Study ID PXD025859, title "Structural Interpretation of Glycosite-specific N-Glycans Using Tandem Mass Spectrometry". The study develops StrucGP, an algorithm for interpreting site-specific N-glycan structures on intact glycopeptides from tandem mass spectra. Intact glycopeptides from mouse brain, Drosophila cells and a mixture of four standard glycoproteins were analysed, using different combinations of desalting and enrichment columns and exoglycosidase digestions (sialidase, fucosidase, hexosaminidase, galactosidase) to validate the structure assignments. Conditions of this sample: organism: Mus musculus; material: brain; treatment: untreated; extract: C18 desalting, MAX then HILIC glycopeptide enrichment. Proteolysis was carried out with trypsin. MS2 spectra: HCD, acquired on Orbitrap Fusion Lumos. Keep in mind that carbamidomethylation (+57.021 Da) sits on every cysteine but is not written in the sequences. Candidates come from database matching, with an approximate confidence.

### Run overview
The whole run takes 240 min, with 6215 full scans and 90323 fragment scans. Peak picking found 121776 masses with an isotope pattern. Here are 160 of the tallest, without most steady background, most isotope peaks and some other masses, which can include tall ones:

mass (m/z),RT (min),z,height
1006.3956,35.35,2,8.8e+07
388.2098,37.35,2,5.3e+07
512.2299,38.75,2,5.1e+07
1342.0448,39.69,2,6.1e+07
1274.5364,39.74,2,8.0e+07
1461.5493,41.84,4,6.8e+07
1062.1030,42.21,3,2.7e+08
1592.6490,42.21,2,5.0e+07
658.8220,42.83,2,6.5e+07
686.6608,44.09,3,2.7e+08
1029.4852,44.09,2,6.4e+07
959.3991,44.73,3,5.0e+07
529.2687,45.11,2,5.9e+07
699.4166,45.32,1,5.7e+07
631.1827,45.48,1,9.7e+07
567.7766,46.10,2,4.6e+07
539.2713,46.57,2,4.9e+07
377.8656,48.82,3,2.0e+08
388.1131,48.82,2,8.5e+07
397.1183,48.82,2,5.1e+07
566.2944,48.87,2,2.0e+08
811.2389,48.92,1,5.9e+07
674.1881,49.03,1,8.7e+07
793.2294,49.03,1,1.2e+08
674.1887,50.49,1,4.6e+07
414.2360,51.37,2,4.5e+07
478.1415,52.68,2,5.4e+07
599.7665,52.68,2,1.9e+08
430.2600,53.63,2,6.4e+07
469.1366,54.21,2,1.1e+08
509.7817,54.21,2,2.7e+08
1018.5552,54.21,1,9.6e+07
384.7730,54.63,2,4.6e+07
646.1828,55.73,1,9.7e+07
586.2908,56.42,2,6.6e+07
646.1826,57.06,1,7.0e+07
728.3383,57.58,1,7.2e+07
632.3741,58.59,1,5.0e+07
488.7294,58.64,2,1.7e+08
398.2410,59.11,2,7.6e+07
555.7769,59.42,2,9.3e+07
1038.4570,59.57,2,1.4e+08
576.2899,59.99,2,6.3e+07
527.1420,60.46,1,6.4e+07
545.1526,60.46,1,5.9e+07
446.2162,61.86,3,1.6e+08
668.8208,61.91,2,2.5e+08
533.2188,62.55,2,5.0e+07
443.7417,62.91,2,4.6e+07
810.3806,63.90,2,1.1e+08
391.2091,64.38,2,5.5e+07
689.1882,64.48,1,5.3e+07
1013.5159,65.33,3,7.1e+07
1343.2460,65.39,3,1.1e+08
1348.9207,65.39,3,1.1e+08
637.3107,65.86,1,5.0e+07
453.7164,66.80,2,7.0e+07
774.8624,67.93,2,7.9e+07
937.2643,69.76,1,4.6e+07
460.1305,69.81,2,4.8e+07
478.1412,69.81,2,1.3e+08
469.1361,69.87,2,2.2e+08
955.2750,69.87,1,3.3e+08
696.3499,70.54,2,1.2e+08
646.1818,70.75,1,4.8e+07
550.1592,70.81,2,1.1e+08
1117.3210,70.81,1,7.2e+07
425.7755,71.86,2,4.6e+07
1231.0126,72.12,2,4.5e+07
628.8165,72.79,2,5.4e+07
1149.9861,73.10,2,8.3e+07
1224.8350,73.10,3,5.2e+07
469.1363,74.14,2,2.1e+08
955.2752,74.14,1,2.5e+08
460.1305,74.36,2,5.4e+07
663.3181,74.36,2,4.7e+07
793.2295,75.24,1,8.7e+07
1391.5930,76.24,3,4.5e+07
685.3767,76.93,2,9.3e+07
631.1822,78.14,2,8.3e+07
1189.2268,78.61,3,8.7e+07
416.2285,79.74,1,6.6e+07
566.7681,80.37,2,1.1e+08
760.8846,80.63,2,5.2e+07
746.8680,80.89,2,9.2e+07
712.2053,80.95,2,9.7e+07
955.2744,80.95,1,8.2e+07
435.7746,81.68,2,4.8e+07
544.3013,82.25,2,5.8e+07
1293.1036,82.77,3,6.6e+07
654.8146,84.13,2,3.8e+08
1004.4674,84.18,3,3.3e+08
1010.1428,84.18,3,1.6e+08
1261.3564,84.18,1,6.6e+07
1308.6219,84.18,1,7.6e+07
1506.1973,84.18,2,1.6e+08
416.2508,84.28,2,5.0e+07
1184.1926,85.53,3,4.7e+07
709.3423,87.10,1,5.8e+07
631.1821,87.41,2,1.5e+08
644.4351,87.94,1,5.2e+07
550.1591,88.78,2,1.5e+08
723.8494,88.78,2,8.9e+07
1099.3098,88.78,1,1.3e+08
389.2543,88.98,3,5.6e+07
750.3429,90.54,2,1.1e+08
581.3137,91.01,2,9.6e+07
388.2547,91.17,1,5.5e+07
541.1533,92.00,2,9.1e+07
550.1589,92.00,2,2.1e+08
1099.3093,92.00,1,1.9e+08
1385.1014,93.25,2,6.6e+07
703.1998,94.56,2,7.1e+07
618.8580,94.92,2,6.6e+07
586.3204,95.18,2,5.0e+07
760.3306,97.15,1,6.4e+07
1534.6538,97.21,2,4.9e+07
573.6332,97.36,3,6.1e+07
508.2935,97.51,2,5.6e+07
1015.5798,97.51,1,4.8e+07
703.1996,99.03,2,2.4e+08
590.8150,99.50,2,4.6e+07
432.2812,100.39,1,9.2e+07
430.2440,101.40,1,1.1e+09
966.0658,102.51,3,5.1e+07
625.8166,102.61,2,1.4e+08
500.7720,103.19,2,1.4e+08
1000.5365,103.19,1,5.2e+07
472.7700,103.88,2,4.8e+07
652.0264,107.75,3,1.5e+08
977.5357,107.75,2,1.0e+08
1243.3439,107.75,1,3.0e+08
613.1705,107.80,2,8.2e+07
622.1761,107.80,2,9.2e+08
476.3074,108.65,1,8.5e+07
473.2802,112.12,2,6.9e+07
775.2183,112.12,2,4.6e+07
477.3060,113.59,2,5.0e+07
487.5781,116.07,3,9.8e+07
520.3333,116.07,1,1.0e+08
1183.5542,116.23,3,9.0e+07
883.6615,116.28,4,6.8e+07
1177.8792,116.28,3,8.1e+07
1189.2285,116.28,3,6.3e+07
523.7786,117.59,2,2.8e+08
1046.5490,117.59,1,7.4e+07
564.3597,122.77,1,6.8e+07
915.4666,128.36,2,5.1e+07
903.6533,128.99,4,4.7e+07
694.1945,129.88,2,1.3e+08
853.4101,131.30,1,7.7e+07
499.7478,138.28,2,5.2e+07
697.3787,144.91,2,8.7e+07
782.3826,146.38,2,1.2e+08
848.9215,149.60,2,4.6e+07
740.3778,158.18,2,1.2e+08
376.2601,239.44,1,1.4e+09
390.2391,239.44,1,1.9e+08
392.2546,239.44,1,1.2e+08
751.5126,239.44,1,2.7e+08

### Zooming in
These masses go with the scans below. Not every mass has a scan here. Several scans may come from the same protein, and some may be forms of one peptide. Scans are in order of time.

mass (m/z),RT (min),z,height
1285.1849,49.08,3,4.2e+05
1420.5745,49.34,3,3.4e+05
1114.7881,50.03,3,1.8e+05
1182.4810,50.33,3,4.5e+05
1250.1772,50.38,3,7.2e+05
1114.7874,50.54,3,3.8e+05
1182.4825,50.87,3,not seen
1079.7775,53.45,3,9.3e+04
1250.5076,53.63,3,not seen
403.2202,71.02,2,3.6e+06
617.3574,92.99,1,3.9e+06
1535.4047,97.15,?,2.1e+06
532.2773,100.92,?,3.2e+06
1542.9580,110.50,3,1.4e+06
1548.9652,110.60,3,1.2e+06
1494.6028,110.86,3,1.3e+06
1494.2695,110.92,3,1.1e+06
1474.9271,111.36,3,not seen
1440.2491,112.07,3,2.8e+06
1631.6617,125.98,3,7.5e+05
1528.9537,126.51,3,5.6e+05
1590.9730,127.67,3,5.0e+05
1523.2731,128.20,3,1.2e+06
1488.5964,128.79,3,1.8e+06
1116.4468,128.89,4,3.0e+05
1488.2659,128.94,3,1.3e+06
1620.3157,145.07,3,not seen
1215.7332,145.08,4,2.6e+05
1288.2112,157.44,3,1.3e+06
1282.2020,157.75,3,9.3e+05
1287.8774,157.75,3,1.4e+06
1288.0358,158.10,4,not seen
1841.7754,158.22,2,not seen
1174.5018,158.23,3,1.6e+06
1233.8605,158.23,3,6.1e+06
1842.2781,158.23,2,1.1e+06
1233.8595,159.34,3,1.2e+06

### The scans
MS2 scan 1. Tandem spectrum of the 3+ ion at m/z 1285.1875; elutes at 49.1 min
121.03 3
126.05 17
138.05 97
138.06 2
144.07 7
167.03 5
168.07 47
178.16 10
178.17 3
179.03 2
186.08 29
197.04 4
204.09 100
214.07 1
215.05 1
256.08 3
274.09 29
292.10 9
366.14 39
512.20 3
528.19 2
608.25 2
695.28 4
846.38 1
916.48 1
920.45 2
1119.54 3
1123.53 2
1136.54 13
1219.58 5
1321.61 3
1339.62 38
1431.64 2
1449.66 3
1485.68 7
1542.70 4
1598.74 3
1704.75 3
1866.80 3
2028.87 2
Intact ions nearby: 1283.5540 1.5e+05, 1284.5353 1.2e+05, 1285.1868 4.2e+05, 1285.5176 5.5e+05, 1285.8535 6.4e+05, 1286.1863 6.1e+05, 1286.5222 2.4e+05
Peak labels:
m/z 608.25: y6
m/z 695.28: y7
m/z 846.38: b8
m/z 138.05: HexNAc fragment
m/z 144.07: HexNAc fragment
m/z 168.07: HexNAc-2H2O
m/z 186.08: HexNAc-H2O
m/z 204.09: HexNAc
m/z 274.09: NeuAc-H2O
m/z 292.10: NeuAc
m/z 366.14: HexHexNAc
m/z 512.20: HexHexNAcFuc
m/z 528.19: Hex2HexNAc
m/z 1136.54: Y0
m/z 1339.62: Y1
m/z 1485.68: Y1+Fuc
m/z 1542.70: Y2
m/z 1704.75: Y3
m/z 1866.80: Y4
m/z 2028.87: Y5
Peptide candidates:
1. ITNISSDDSGK plus an N-glycan near 2717 Da; its composition is open: 90%
From: BDNF/NT-3 growth factors receptor (Ntrk2, P15209)

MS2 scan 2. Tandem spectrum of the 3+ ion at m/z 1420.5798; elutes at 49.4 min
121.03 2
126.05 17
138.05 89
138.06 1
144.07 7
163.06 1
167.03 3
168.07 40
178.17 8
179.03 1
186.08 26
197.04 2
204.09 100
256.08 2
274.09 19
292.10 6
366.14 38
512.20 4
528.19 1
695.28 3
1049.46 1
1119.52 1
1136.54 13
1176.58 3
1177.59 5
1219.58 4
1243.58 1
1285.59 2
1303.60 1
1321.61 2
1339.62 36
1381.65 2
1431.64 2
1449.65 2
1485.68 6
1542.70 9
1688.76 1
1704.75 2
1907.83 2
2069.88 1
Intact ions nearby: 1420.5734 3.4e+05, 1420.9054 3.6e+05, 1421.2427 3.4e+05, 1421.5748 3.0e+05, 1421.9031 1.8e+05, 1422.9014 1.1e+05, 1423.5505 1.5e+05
Peak labels: no ion series assigned
Peptide candidates: no peptide assigned

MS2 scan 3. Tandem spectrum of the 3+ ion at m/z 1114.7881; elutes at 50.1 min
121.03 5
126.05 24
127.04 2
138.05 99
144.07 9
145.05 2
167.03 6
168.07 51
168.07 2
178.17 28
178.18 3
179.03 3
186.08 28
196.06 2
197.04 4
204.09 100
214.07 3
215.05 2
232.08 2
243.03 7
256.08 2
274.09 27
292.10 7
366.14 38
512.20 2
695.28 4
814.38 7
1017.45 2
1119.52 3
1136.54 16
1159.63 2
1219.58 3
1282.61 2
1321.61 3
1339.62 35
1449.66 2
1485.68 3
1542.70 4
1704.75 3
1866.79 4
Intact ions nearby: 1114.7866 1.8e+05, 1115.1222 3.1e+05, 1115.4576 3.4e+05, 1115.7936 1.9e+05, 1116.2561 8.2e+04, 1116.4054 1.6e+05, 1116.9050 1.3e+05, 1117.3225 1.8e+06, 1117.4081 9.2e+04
Peak labels: no ion series assigned
Peptide candidates: no confident match

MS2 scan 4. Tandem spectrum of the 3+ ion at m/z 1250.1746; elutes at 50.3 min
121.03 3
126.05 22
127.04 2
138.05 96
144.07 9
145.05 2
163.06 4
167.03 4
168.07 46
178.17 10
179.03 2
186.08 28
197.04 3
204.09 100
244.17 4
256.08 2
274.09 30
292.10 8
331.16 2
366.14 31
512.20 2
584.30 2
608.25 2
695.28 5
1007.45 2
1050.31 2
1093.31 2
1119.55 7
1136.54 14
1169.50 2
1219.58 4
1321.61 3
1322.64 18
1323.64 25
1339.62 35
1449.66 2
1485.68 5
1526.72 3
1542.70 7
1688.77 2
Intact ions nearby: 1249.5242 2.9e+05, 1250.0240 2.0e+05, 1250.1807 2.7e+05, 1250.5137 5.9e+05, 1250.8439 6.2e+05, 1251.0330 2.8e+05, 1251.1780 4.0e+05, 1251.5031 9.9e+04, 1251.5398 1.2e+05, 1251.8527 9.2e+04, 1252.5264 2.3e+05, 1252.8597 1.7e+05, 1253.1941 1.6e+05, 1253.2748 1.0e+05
Peak labels:
m/z 608.25: y6
m/z 695.28: y7
m/z 138.05: HexNAc fragment
m/z 144.07: HexNAc fragment
m/z 168.07: HexNAc-2H2O
m/z 186.08: HexNAc-H2O
m/z 204.09: HexNAc
m/z 274.09: NeuAc-H2O
m/z 292.10: NeuAc
m/z 366.14: HexHexNAc
m/z 512.20: HexHexNAcFuc
m/z 1136.54: Y0
m/z 1339.62: Y1
m/z 1485.68: Y1+Fuc
m/z 1542.70: Y2
m/z 1688.77: Y2+Fuc
Peptide candidates:
1. ITNISSDDSGK carrying about 2612 Da of N-glycan of unsettled composition: 90%
From: BDNF/NT-3 growth factors receptor (Ntrk2, P15209)

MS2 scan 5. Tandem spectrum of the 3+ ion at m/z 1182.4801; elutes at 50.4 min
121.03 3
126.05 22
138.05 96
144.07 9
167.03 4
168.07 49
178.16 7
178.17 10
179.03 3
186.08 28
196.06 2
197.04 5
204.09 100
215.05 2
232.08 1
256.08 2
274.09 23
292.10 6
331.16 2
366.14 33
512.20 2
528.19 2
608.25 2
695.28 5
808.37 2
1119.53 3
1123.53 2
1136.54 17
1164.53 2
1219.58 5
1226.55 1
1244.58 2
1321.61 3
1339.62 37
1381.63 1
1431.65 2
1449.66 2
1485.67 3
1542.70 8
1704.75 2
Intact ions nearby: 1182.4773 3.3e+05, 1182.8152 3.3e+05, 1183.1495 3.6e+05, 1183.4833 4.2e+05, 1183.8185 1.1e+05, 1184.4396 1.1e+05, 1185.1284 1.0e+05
Peak labels:
m/z 608.25: y6
m/z 695.28: y7
m/z 808.37: y8
m/z 138.05: HexNAc fragment
m/z 144.07: HexNAc fragment
m/z 168.07: HexNAc-2H2O
m/z 186.08: HexNAc-H2O
m/z 204.09: HexNAc
m/z 274.09: NeuAc-H2O
m/z 292.10: NeuAc
m/z 366.14: HexHexNAc
m/z 512.20: HexHexNAcFuc
m/z 528.19: Hex2HexNAc
m/z 1136.54: Y0
m/z 1339.62: Y1
m/z 1485.67: Y1+Fuc
m/z 1542.70: Y2
m/z 1704.75: Y3
Peptide candidates:
1. ITNISSDDSGK carrying about 2409 Da of N-glycan of unsettled composition: 90%
From: BDNF/NT-3 growth factors receptor (Ntrk2, P15209)

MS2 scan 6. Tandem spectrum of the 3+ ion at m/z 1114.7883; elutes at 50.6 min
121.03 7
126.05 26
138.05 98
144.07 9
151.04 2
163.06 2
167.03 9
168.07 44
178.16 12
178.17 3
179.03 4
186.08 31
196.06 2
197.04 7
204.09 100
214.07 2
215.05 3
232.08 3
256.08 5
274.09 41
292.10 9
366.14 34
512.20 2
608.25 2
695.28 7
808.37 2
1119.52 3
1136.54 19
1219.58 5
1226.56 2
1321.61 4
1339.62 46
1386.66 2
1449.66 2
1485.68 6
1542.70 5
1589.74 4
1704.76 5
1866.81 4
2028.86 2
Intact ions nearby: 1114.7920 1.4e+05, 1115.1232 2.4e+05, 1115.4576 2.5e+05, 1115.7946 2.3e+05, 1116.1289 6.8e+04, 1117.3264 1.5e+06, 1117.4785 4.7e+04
Peak labels:
m/z 608.25: y6
m/z 695.28: y7
m/z 808.37: y8
m/z 138.05: HexNAc fragment
m/z 144.07: HexNAc fragment
m/z 168.07: HexNAc-2H2O
m/z 186.08: HexNAc-H2O
m/z 204.09: HexNAc
m/z 274.09: NeuAc-H2O
m/z 292.10: NeuAc
m/z 366.14: HexHexNAc
m/z 512.20: HexHexNAcFuc
m/z 1136.54: Y0
m/z 1339.62: Y1
m/z 1485.68: Y1+Fuc
m/z 1542.70: Y2
m/z 1704.76: Y3
m/z 1866.81: Y4
m/z 2028.86: Y5
Peptide candidates:
1. ITNISSDDSGK with an N-glycan of about 2206 Da, composition not settled: 90%
From: BDNF/NT-3 growth factors receptor (Ntrk2, P15209)

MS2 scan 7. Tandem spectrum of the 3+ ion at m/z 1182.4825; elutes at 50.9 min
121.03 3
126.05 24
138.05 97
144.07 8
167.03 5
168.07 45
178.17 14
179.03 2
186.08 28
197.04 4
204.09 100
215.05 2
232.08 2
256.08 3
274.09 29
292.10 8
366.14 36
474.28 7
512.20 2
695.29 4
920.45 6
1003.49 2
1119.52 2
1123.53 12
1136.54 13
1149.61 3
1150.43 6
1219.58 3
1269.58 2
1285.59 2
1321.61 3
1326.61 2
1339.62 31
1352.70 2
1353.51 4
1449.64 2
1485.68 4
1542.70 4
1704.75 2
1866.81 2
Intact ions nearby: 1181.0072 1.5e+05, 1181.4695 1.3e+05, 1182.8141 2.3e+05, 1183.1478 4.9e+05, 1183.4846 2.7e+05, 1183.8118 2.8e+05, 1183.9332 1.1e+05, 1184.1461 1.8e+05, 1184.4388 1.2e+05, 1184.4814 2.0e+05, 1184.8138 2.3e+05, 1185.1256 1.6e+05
Peak labels: no ion series assigned
Peptide candidates: not identified

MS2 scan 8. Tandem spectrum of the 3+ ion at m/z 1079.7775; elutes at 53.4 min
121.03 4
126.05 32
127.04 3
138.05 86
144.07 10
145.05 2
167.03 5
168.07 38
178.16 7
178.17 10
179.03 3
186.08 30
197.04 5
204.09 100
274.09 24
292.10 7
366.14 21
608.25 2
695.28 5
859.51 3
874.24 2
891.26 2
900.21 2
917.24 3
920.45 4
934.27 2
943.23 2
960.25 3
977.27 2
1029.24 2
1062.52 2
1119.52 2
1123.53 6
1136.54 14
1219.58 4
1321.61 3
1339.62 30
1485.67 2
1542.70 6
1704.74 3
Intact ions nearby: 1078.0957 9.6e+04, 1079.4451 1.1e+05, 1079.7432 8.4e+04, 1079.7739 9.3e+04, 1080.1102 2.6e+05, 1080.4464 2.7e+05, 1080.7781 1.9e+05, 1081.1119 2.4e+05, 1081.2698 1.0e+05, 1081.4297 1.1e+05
Peak labels:
m/z 608.25: y6
m/z 695.28: y7
m/z 138.05: HexNAc fragment
m/z 144.07: HexNAc fragment
m/z 168.07: HexNAc-2H2O
m/z 186.08: HexNAc-H2O
m/z 204.09: HexNAc
m/z 274.09: NeuAc-H2O
m/z 292.10: NeuAc
m/z 366.14: HexHexNAc
m/z 1136.54: Y0
m/z 1339.62: Y1
m/z 1485.67: Y1+Fuc
m/z 1542.70: Y2
m/z 1704.74: Y3
Peptide candidates:
1. ITN[Glycan:HexNAc5Hex4Fuc1NeuAc1]ISSDDSGK: 90%
From: BDNF/NT-3 growth factors receptor (Ntrk2, P15209)

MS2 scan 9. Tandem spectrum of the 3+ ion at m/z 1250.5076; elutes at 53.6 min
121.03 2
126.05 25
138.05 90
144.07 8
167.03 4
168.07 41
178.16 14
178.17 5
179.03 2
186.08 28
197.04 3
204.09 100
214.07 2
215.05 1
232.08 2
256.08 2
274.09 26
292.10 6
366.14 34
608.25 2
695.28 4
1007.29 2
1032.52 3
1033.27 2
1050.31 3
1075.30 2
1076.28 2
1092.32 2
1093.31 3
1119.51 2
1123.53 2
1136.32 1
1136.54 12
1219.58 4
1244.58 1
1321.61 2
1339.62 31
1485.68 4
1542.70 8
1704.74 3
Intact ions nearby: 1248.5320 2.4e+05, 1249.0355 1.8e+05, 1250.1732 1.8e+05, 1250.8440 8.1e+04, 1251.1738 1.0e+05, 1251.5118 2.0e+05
Peak labels:
m/z 608.25: y6
m/z 695.28: y7
m/z 138.05: HexNAc fragment
m/z 144.07: HexNAc fragment
m/z 168.07: HexNAc-2H2O
m/z 186.08: HexNAc-H2O
m/z 204.09: HexNAc
m/z 274.09: NeuAc-H2O
m/z 292.10: NeuAc
m/z 366.14: HexHexNAc
m/z 1136.54: Y0
m/z 1339.62: Y1
m/z 1485.68: Y1+Fuc
m/z 1542.70: Y2
m/z 1704.74: Y3
Peptide candidates:
1. ITNISSDDSGK carrying about 2612 Da of N-glycan of unsettled composition, taking the precursor as the M+1 isotope peak: 90%
From: BDNF/NT-3 growth factors receptor (Ntrk2, P15209)

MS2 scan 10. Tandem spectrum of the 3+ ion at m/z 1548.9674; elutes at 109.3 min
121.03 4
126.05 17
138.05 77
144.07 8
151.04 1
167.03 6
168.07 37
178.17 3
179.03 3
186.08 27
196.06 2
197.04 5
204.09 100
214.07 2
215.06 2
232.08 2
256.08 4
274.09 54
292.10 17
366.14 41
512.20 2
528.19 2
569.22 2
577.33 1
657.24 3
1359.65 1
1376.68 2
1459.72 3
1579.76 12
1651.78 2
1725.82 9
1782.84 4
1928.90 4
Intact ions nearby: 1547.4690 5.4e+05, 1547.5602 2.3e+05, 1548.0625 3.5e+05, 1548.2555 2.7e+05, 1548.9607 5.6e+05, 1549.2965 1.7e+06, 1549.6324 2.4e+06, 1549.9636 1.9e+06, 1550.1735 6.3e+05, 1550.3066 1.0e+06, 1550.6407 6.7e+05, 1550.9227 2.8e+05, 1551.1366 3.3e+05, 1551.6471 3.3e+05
Peak labels: no ion series assigned
Peptide candidates: unknown

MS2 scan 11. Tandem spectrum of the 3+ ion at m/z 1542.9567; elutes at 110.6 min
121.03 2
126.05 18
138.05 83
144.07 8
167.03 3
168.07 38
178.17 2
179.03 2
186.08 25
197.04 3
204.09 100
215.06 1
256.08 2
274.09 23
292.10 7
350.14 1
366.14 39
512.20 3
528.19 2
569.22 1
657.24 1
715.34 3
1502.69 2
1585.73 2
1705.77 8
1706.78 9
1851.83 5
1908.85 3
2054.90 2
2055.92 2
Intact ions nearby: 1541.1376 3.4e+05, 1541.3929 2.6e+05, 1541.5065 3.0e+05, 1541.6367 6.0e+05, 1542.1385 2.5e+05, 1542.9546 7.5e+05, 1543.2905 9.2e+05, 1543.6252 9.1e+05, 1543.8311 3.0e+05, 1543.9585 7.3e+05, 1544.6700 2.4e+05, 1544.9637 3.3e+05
Peak labels: no ion series assigned
Peptide candidates: no confident match

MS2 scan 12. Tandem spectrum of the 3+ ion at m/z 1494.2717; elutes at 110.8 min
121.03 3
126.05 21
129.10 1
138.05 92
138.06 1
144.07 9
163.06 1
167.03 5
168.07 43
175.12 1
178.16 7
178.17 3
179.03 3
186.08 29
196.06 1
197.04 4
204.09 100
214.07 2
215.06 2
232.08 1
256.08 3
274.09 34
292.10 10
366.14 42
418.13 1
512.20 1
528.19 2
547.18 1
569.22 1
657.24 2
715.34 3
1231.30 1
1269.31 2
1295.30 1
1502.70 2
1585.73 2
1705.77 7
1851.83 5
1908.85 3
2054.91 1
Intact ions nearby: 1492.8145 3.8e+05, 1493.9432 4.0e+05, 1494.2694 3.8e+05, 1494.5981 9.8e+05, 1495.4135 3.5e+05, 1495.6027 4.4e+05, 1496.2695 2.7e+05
Peak labels: no ion series assigned
Peptide candidates: no reliable match

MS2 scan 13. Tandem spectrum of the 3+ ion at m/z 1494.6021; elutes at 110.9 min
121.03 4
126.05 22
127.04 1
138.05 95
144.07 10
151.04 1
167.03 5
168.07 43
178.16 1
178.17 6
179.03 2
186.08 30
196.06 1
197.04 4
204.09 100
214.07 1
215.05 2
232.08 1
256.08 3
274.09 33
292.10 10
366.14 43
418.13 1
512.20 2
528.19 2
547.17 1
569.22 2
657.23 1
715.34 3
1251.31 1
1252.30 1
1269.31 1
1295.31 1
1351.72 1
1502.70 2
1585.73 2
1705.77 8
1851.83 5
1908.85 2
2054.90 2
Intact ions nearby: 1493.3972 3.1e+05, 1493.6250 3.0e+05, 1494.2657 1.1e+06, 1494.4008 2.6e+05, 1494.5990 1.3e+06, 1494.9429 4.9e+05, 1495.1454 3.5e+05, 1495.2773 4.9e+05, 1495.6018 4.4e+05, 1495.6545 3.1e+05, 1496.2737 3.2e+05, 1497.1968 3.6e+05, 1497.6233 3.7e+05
Peak labels: no ion series assigned
Peptide candidates: not identified

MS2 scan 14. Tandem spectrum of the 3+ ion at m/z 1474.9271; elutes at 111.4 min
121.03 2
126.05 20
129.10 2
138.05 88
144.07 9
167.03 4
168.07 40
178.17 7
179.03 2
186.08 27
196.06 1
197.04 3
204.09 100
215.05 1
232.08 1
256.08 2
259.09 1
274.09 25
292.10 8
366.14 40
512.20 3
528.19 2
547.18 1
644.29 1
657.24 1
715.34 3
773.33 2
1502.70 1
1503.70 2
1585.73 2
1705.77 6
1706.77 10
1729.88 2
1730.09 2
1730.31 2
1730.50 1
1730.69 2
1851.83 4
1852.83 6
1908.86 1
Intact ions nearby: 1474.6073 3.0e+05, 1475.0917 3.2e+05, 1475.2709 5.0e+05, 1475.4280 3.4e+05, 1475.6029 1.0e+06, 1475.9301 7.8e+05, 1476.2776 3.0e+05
Peak labels: no ion series assigned
Peptide candidates: none found

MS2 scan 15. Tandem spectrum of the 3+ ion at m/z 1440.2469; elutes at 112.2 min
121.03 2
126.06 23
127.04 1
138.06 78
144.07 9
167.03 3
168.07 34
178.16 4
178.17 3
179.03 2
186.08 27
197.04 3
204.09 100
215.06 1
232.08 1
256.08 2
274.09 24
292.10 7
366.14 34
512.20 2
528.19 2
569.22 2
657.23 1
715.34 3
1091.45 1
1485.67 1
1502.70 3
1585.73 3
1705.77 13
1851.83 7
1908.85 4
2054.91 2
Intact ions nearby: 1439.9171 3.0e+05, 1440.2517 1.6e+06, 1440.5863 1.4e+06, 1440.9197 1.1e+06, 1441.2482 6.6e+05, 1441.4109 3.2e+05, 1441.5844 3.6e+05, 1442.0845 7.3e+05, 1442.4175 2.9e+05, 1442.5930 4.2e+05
Peak labels: no ion series assigned
Peptide candidates: no reliable match

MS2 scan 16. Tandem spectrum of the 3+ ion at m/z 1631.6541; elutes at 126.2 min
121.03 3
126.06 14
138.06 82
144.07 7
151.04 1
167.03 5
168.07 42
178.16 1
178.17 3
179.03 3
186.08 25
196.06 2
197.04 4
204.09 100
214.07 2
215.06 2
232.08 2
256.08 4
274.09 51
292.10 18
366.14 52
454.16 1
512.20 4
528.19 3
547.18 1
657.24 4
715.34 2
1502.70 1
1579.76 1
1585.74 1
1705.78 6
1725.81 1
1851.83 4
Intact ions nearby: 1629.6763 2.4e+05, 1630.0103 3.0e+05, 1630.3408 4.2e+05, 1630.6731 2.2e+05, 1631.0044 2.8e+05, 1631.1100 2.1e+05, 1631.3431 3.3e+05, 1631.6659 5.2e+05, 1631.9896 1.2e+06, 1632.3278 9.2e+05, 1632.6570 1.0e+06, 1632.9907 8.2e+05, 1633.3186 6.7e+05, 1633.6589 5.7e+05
Peak labels: no ion series assigned
Peptide candidates: no reliable match

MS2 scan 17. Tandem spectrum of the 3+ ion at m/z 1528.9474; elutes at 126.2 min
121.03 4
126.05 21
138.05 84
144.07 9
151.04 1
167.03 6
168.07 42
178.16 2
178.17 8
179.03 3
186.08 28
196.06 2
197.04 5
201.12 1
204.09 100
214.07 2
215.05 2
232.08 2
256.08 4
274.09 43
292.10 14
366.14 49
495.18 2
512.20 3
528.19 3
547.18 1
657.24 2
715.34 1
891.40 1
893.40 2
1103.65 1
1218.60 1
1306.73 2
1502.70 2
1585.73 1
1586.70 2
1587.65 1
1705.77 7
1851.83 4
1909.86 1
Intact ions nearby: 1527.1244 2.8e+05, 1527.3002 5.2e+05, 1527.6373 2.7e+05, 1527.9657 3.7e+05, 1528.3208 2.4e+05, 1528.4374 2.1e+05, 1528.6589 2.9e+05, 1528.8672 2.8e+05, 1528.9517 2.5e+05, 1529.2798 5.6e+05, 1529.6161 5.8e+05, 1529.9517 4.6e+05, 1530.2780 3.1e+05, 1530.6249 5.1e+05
Peak labels: no ion series assigned
Peptide candidates: no reliable match

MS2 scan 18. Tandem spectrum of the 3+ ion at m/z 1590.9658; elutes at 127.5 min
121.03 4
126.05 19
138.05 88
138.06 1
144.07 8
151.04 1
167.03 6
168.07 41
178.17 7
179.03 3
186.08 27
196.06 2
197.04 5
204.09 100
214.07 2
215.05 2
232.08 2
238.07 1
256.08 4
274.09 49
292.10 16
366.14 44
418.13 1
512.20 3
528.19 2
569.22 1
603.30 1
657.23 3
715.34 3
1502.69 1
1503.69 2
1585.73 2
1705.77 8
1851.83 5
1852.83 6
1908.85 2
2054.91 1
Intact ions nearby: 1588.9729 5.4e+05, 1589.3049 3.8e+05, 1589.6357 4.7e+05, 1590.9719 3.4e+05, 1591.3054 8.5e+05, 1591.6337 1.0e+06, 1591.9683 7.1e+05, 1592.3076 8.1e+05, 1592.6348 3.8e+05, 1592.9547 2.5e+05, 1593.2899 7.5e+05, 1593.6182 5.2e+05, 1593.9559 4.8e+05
Peak labels: no ion series assigned
Peptide candidates: unidentified

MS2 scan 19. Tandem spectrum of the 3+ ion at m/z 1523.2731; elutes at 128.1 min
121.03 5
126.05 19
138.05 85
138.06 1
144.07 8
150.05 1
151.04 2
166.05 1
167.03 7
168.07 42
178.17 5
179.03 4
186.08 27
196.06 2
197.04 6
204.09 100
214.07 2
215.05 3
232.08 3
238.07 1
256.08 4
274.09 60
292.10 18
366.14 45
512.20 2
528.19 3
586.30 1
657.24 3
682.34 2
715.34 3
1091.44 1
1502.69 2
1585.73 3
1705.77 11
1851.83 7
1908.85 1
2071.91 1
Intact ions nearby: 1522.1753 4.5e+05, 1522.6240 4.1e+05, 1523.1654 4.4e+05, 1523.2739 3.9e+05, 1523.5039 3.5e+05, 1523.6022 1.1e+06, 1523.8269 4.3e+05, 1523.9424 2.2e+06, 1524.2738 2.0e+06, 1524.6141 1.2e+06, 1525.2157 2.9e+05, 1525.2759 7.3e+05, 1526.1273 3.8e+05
Peak labels:
m/z 586.30: y4
m/z 715.34: y5
m/z 1091.44: y8
m/z 138.05: HexNAc fragment
m/z 144.07: HexNAc fragment
m/z 168.07: HexNAc-2H2O
m/z 186.08: HexNAc-H2O
m/z 204.09: HexNAc
m/z 274.09: NeuAc-H2O
m/z 292.10: NeuAc
m/z 366.14: HexHexNAc
m/z 512.20: HexHexNAcFuc
m/z 528.19: Hex2HexNAc
m/z 657.24: HexHexNAcNeuAc
m/z 1502.69: Y0
m/z 1705.77: Y1
m/z 1851.83: Y1+Fuc
m/z 1908.85: Y2
Peptide candidates:
1. LLNATCDEYFTR with an N-glycan of about 3065 Da, composition not settled: 90%
From: Solute carrier family 12 member 5 (Slc12a5, Q91V14)

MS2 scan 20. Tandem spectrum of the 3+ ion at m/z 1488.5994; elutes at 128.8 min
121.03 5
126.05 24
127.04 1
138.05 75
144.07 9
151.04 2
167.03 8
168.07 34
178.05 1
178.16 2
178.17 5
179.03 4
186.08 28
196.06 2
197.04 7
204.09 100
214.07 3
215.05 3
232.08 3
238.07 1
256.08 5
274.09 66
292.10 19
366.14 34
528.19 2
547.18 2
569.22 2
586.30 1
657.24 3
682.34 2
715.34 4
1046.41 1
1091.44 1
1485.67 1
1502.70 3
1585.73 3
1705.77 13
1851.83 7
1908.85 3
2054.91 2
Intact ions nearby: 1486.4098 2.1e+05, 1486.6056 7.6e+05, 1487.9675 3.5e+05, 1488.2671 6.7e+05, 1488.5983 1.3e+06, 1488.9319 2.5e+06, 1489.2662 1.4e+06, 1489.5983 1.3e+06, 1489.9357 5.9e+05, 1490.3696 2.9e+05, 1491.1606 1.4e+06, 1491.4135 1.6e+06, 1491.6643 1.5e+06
Peak labels:
m/z 586.30: y4
m/z 715.34: y5
m/z 1091.44: y8
m/z 138.05: HexNAc fragment
m/z 144.07: HexNAc fragment
m/z 168.07: HexNAc-2H2O
m/z 186.08: HexNAc-H2O
m/z 204.09: HexNAc
m/z 274.09: NeuAc-H2O
m/z 292.10: NeuAc
m/z 366.14: HexHexNAc
m/z 528.19: Hex2HexNAc
m/z 657.24: HexHexNAcNeuAc
m/z 1502.70: Y0
m/z 1705.77: Y1
m/z 1851.83: Y1+Fuc
m/z 1908.85: Y2
m/z 2054.91: Y2+Fuc
Peptide candidates:
1. LLN[Glycan:HexNAc7Hex5Fuc1NeuAc2]ATCDEYFTR at M+1: 90%
From: Solute carrier family 12 member 5 (Slc12a5, Q91V14)

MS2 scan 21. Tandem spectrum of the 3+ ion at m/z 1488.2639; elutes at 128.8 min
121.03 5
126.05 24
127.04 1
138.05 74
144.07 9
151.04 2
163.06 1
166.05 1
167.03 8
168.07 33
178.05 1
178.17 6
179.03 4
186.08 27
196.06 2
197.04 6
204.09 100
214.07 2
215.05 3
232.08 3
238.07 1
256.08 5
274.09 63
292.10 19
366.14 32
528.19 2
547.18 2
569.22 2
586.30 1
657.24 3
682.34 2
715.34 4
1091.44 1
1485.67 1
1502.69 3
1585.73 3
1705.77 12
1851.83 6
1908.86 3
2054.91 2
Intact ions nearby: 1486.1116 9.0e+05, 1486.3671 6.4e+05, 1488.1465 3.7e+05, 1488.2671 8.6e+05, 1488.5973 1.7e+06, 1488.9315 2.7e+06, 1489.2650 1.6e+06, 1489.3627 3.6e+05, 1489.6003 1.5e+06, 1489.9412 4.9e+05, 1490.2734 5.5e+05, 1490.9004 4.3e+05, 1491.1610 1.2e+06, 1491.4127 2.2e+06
Peak labels:
m/z 586.30: y4
m/z 715.34: y5
m/z 1091.44: y8
m/z 138.05: HexNAc fragment
m/z 144.07: HexNAc fragment
m/z 168.07: HexNAc-2H2O
m/z 186.08: HexNAc-H2O
m/z 204.09: HexNAc
m/z 274.09: NeuAc-H2O
m/z 292.10: NeuAc
m/z 366.14: HexHexNAc
m/z 528.19: Hex2HexNAc
m/z 657.24: HexHexNAcNeuAc
m/z 1502.69: Y0
m/z 1705.77: Y1
m/z 1851.83: Y1+Fuc
m/z 1908.86: Y2
m/z 2054.91: Y2+Fuc
Peptide candidates:
1. LLN[Glycan:HexNAc7Hex5Fuc1NeuAc2]ATCDEYFTR: 90%
From: Solute carrier family 12 member 5 (Slc12a5, Q91V14)

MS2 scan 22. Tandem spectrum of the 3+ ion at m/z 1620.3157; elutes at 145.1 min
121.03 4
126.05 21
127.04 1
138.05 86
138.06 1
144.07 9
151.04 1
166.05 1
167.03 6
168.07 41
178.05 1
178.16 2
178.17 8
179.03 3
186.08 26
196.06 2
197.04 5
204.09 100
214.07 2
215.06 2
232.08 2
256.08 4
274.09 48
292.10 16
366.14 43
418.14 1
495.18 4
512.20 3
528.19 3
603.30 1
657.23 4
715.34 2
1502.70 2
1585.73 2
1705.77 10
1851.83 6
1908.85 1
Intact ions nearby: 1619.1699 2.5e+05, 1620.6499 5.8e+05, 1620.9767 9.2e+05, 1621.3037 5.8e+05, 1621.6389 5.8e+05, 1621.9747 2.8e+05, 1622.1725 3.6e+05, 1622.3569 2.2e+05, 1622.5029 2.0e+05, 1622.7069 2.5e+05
Peak labels: no ion series assigned
Peptide candidates: unidentified

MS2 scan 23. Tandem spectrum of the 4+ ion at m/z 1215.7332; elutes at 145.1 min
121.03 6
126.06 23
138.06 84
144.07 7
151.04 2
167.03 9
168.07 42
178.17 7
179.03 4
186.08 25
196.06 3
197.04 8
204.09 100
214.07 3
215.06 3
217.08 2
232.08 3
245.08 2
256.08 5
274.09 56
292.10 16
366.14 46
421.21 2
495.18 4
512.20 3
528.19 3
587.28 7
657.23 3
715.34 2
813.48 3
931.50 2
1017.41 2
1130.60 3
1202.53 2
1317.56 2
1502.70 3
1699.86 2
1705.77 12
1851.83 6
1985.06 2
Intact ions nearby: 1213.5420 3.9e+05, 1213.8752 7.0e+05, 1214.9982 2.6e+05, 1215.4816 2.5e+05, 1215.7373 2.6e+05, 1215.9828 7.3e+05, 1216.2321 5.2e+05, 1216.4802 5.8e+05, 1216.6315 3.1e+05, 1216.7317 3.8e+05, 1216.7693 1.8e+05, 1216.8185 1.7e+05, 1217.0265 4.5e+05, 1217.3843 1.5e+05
Peak labels: no ion series assigned
Peptide candidates: unidentified

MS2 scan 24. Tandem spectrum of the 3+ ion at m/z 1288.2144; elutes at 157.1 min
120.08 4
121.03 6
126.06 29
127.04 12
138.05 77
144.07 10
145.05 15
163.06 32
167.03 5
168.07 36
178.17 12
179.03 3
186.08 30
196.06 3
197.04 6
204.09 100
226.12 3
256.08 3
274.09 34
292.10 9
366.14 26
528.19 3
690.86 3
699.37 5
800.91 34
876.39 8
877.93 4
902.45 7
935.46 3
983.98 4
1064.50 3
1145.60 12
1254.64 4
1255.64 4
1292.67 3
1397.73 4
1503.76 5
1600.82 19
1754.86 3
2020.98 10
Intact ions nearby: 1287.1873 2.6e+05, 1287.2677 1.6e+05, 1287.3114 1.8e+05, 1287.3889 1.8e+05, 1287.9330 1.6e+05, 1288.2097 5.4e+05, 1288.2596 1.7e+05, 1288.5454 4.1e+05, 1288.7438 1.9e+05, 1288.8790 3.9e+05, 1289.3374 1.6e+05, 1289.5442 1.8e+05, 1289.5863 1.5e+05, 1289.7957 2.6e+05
Peak labels: no ion series assigned
Peptide candidates: not identified

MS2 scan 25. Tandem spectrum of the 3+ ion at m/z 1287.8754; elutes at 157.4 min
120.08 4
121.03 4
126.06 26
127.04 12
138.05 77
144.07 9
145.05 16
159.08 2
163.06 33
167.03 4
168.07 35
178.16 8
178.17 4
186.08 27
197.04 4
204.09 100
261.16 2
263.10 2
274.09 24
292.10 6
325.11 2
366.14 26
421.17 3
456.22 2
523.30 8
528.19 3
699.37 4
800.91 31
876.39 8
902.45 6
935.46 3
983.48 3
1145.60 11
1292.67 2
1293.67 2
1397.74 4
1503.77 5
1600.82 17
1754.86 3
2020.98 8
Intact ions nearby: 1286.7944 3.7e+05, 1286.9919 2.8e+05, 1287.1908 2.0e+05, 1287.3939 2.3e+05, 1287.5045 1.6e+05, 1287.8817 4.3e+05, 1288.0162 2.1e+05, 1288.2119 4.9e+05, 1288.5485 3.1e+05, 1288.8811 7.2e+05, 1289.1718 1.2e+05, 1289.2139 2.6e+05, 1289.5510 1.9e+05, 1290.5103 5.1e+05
Peak labels: no ion series assigned
Peptide candidates: none found

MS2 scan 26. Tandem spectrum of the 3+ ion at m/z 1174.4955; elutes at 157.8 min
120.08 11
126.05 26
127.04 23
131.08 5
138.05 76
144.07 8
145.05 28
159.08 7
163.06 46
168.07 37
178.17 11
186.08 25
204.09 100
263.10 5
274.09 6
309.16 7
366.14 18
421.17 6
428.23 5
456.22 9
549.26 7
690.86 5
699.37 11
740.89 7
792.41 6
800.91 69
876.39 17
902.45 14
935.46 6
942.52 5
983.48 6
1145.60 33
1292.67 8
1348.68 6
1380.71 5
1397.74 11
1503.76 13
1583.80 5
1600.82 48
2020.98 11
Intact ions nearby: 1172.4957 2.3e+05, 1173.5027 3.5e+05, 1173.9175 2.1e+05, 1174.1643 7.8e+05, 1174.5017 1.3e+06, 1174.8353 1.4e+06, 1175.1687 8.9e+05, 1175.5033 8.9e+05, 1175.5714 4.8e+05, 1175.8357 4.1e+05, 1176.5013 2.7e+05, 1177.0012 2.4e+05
Peak labels: no ion series assigned
Peptide candidates: not identified

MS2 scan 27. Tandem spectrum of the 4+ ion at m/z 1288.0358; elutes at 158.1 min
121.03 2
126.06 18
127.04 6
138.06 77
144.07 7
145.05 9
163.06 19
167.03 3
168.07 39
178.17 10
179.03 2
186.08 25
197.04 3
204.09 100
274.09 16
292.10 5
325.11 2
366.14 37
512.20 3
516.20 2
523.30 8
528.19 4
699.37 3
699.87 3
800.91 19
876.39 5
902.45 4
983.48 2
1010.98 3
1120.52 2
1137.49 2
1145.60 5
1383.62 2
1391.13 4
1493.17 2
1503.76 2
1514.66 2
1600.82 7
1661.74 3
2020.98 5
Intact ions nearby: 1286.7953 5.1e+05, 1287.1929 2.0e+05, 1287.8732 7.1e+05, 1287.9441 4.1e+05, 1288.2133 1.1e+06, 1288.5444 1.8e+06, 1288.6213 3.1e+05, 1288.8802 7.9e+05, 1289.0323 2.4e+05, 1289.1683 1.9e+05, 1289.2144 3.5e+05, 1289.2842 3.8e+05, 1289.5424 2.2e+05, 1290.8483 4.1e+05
Peak labels: no ion series assigned
Peptide candidates: no reliable match

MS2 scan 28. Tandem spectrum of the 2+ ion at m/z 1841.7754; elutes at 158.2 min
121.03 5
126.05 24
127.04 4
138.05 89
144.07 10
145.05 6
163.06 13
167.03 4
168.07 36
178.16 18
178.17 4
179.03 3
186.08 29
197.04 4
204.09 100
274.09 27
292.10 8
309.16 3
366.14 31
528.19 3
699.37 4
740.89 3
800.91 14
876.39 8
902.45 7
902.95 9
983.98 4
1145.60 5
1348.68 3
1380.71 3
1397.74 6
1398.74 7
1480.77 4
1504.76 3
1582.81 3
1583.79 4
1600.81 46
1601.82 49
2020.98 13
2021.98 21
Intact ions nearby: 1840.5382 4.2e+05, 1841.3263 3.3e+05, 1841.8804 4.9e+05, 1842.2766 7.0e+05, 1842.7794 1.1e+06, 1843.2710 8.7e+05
Peak labels: no ion series assigned
Peptide candidates: unassigned

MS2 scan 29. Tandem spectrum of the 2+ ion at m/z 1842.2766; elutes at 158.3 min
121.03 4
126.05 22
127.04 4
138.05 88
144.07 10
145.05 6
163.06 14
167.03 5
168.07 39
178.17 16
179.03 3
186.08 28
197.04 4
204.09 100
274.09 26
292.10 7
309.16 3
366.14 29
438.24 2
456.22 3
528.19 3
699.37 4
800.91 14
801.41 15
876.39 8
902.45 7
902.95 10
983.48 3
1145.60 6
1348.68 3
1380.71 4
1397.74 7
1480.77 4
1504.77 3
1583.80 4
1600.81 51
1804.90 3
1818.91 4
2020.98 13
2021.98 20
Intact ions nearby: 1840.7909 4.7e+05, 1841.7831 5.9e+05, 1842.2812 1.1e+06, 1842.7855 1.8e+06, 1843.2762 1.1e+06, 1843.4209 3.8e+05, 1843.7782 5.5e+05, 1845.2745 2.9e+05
Peak labels: no ion series assigned
Peptide candidates: unassigned

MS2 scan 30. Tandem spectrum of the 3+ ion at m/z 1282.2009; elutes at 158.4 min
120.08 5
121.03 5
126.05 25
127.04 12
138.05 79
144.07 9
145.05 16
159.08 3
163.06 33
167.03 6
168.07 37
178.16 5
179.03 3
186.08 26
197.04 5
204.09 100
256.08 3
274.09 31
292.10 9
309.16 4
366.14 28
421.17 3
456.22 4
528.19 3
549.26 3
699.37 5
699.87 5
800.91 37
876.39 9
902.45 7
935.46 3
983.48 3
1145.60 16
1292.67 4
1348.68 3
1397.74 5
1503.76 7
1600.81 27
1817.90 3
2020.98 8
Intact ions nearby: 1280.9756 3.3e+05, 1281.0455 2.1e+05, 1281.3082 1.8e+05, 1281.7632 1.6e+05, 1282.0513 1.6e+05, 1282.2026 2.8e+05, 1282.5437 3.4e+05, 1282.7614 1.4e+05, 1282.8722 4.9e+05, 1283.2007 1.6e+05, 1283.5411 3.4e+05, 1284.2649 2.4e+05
Peak labels:
m/z 1397.74: y12
m/z 699.37: y12 2+
m/z 159.08: b2
m/z 421.17: b4
m/z 876.39: b8
m/z 138.05: HexNAc fragment
m/z 144.07: HexNAc fragment
m/z 168.07: HexNAc-2H2O
m/z 186.08: HexNAc-H2O
m/z 204.09: HexNAc
m/z 366.14: HexHexNAc
m/z 528.19: Hex2HexNAc
m/z 1817.90: Y0
m/z 2020.98: Y1
m/z 309.16: int PPN
m/z 456.22: int PPNF
m/z 120.08: imm. F
m/z 699.87: y12 2+ iso1
Peptide candidates:
1. SAFDPPNFPICLLGNR plus an N-glycan near 2027 Da; its composition is open: 90%
From: Solute carrier family 12 member 5 (Slc12a5, Q91V14)

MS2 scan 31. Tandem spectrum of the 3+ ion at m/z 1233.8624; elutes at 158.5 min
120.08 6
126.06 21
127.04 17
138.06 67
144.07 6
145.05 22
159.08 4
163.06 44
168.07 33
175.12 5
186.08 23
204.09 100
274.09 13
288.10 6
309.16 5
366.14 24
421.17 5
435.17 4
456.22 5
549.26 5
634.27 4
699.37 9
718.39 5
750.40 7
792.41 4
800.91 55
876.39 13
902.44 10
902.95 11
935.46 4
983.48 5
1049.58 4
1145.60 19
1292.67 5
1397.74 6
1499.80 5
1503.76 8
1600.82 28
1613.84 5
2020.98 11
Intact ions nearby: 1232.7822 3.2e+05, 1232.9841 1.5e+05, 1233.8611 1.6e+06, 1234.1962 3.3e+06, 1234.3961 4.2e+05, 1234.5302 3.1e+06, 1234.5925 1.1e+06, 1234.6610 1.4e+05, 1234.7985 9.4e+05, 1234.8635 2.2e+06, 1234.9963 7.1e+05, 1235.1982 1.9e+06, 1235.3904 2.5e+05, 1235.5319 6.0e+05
Peak labels: no ion series assigned
Peptide candidates: unknown

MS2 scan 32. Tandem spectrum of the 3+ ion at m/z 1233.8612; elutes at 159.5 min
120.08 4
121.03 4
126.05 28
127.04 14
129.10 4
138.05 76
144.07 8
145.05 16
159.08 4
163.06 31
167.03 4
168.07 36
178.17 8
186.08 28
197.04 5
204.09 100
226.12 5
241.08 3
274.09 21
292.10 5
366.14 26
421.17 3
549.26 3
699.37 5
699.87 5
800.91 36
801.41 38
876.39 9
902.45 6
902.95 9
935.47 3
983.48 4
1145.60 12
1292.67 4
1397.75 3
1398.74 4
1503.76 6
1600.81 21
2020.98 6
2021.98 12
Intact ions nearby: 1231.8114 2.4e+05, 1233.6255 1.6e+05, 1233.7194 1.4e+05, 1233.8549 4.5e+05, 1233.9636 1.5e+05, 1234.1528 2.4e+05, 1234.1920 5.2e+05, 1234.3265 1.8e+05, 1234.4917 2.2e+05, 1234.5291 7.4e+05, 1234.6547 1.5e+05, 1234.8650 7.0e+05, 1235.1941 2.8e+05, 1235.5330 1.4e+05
Peak labels: no ion series assigned
Peptide candidates: unassigned

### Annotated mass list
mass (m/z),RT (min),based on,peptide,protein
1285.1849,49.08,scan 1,ITNISSDDSGK carrying about 2717 Da of N-glycan of unsettled composition,Ntrk2
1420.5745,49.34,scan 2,unknown,-
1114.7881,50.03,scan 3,unknown,-
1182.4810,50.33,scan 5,"ITNISSDDSGK, glycosylated (about 2409 Da of glycan, composition uncertain)",Ntrk2
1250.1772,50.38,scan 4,"ITNISSDDSGK, glycosylated (about 2612 Da of glycan, composition uncertain)",Ntrk2
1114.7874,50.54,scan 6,ITNISSDDSGK carrying about 2206 Da of N-glycan of unsettled composition,Ntrk2
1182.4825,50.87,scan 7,unknown,-
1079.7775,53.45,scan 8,ITN[Glycan:HexNAc5Hex4Fuc1NeuAc1]ISSDDSGK,Ntrk2
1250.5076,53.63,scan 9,"ITNISSDDSGK with an N-glycan of about 2612 Da, composition not settled, taking the precursor as the M+1 isotope peak",Ntrk2
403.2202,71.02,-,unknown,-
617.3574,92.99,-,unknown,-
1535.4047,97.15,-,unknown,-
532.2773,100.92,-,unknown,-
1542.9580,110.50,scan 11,unknown,-
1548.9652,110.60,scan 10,unknown,-
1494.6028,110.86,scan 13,unknown,-
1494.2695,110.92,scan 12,unknown,-
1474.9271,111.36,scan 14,unknown,-
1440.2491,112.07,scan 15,unknown,-
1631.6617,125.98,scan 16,unknown,-
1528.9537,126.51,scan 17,unknown,-
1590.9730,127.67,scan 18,unknown,-
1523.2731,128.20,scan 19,LLNATCDEYFTR carrying about 3065 Da of N-glycan of unsettled composition,Slc12a5
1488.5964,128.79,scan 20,LLN[Glycan:HexNAc7Hex5Fuc1NeuAc2]ATCDEYFTR at M+1,Slc12a5
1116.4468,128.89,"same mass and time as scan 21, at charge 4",LLN[Glycan:HexNAc7Hex5Fuc1NeuAc2]ATCDEYFTR,Slc12a5
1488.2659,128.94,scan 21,LLN[Glycan:HexNAc7Hex5Fuc1NeuAc2]ATCDEYFTR,Slc12a5
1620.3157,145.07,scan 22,unknown,-
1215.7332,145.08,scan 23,unknown,-
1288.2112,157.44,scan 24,unknown,-
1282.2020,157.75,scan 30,"SAFDPPNFPICLLGNR, glycosylated (about 2027 Da of glycan, composition uncertain)",Slc12a5
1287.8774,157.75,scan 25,unknown,-
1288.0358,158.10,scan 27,unknown,-
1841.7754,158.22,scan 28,unknown,-
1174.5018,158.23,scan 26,unknown,-
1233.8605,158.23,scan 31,unknown,-
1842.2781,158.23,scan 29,unknown,-
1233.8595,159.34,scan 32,unknown,-

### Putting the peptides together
- Scans 19, 20, 21 and 30: 2 peptides of Solute carrier family 12 member 5 (Slc12a5, Q91V14). These scans cover residues 300-315 and 349-360 of its 1138 residues.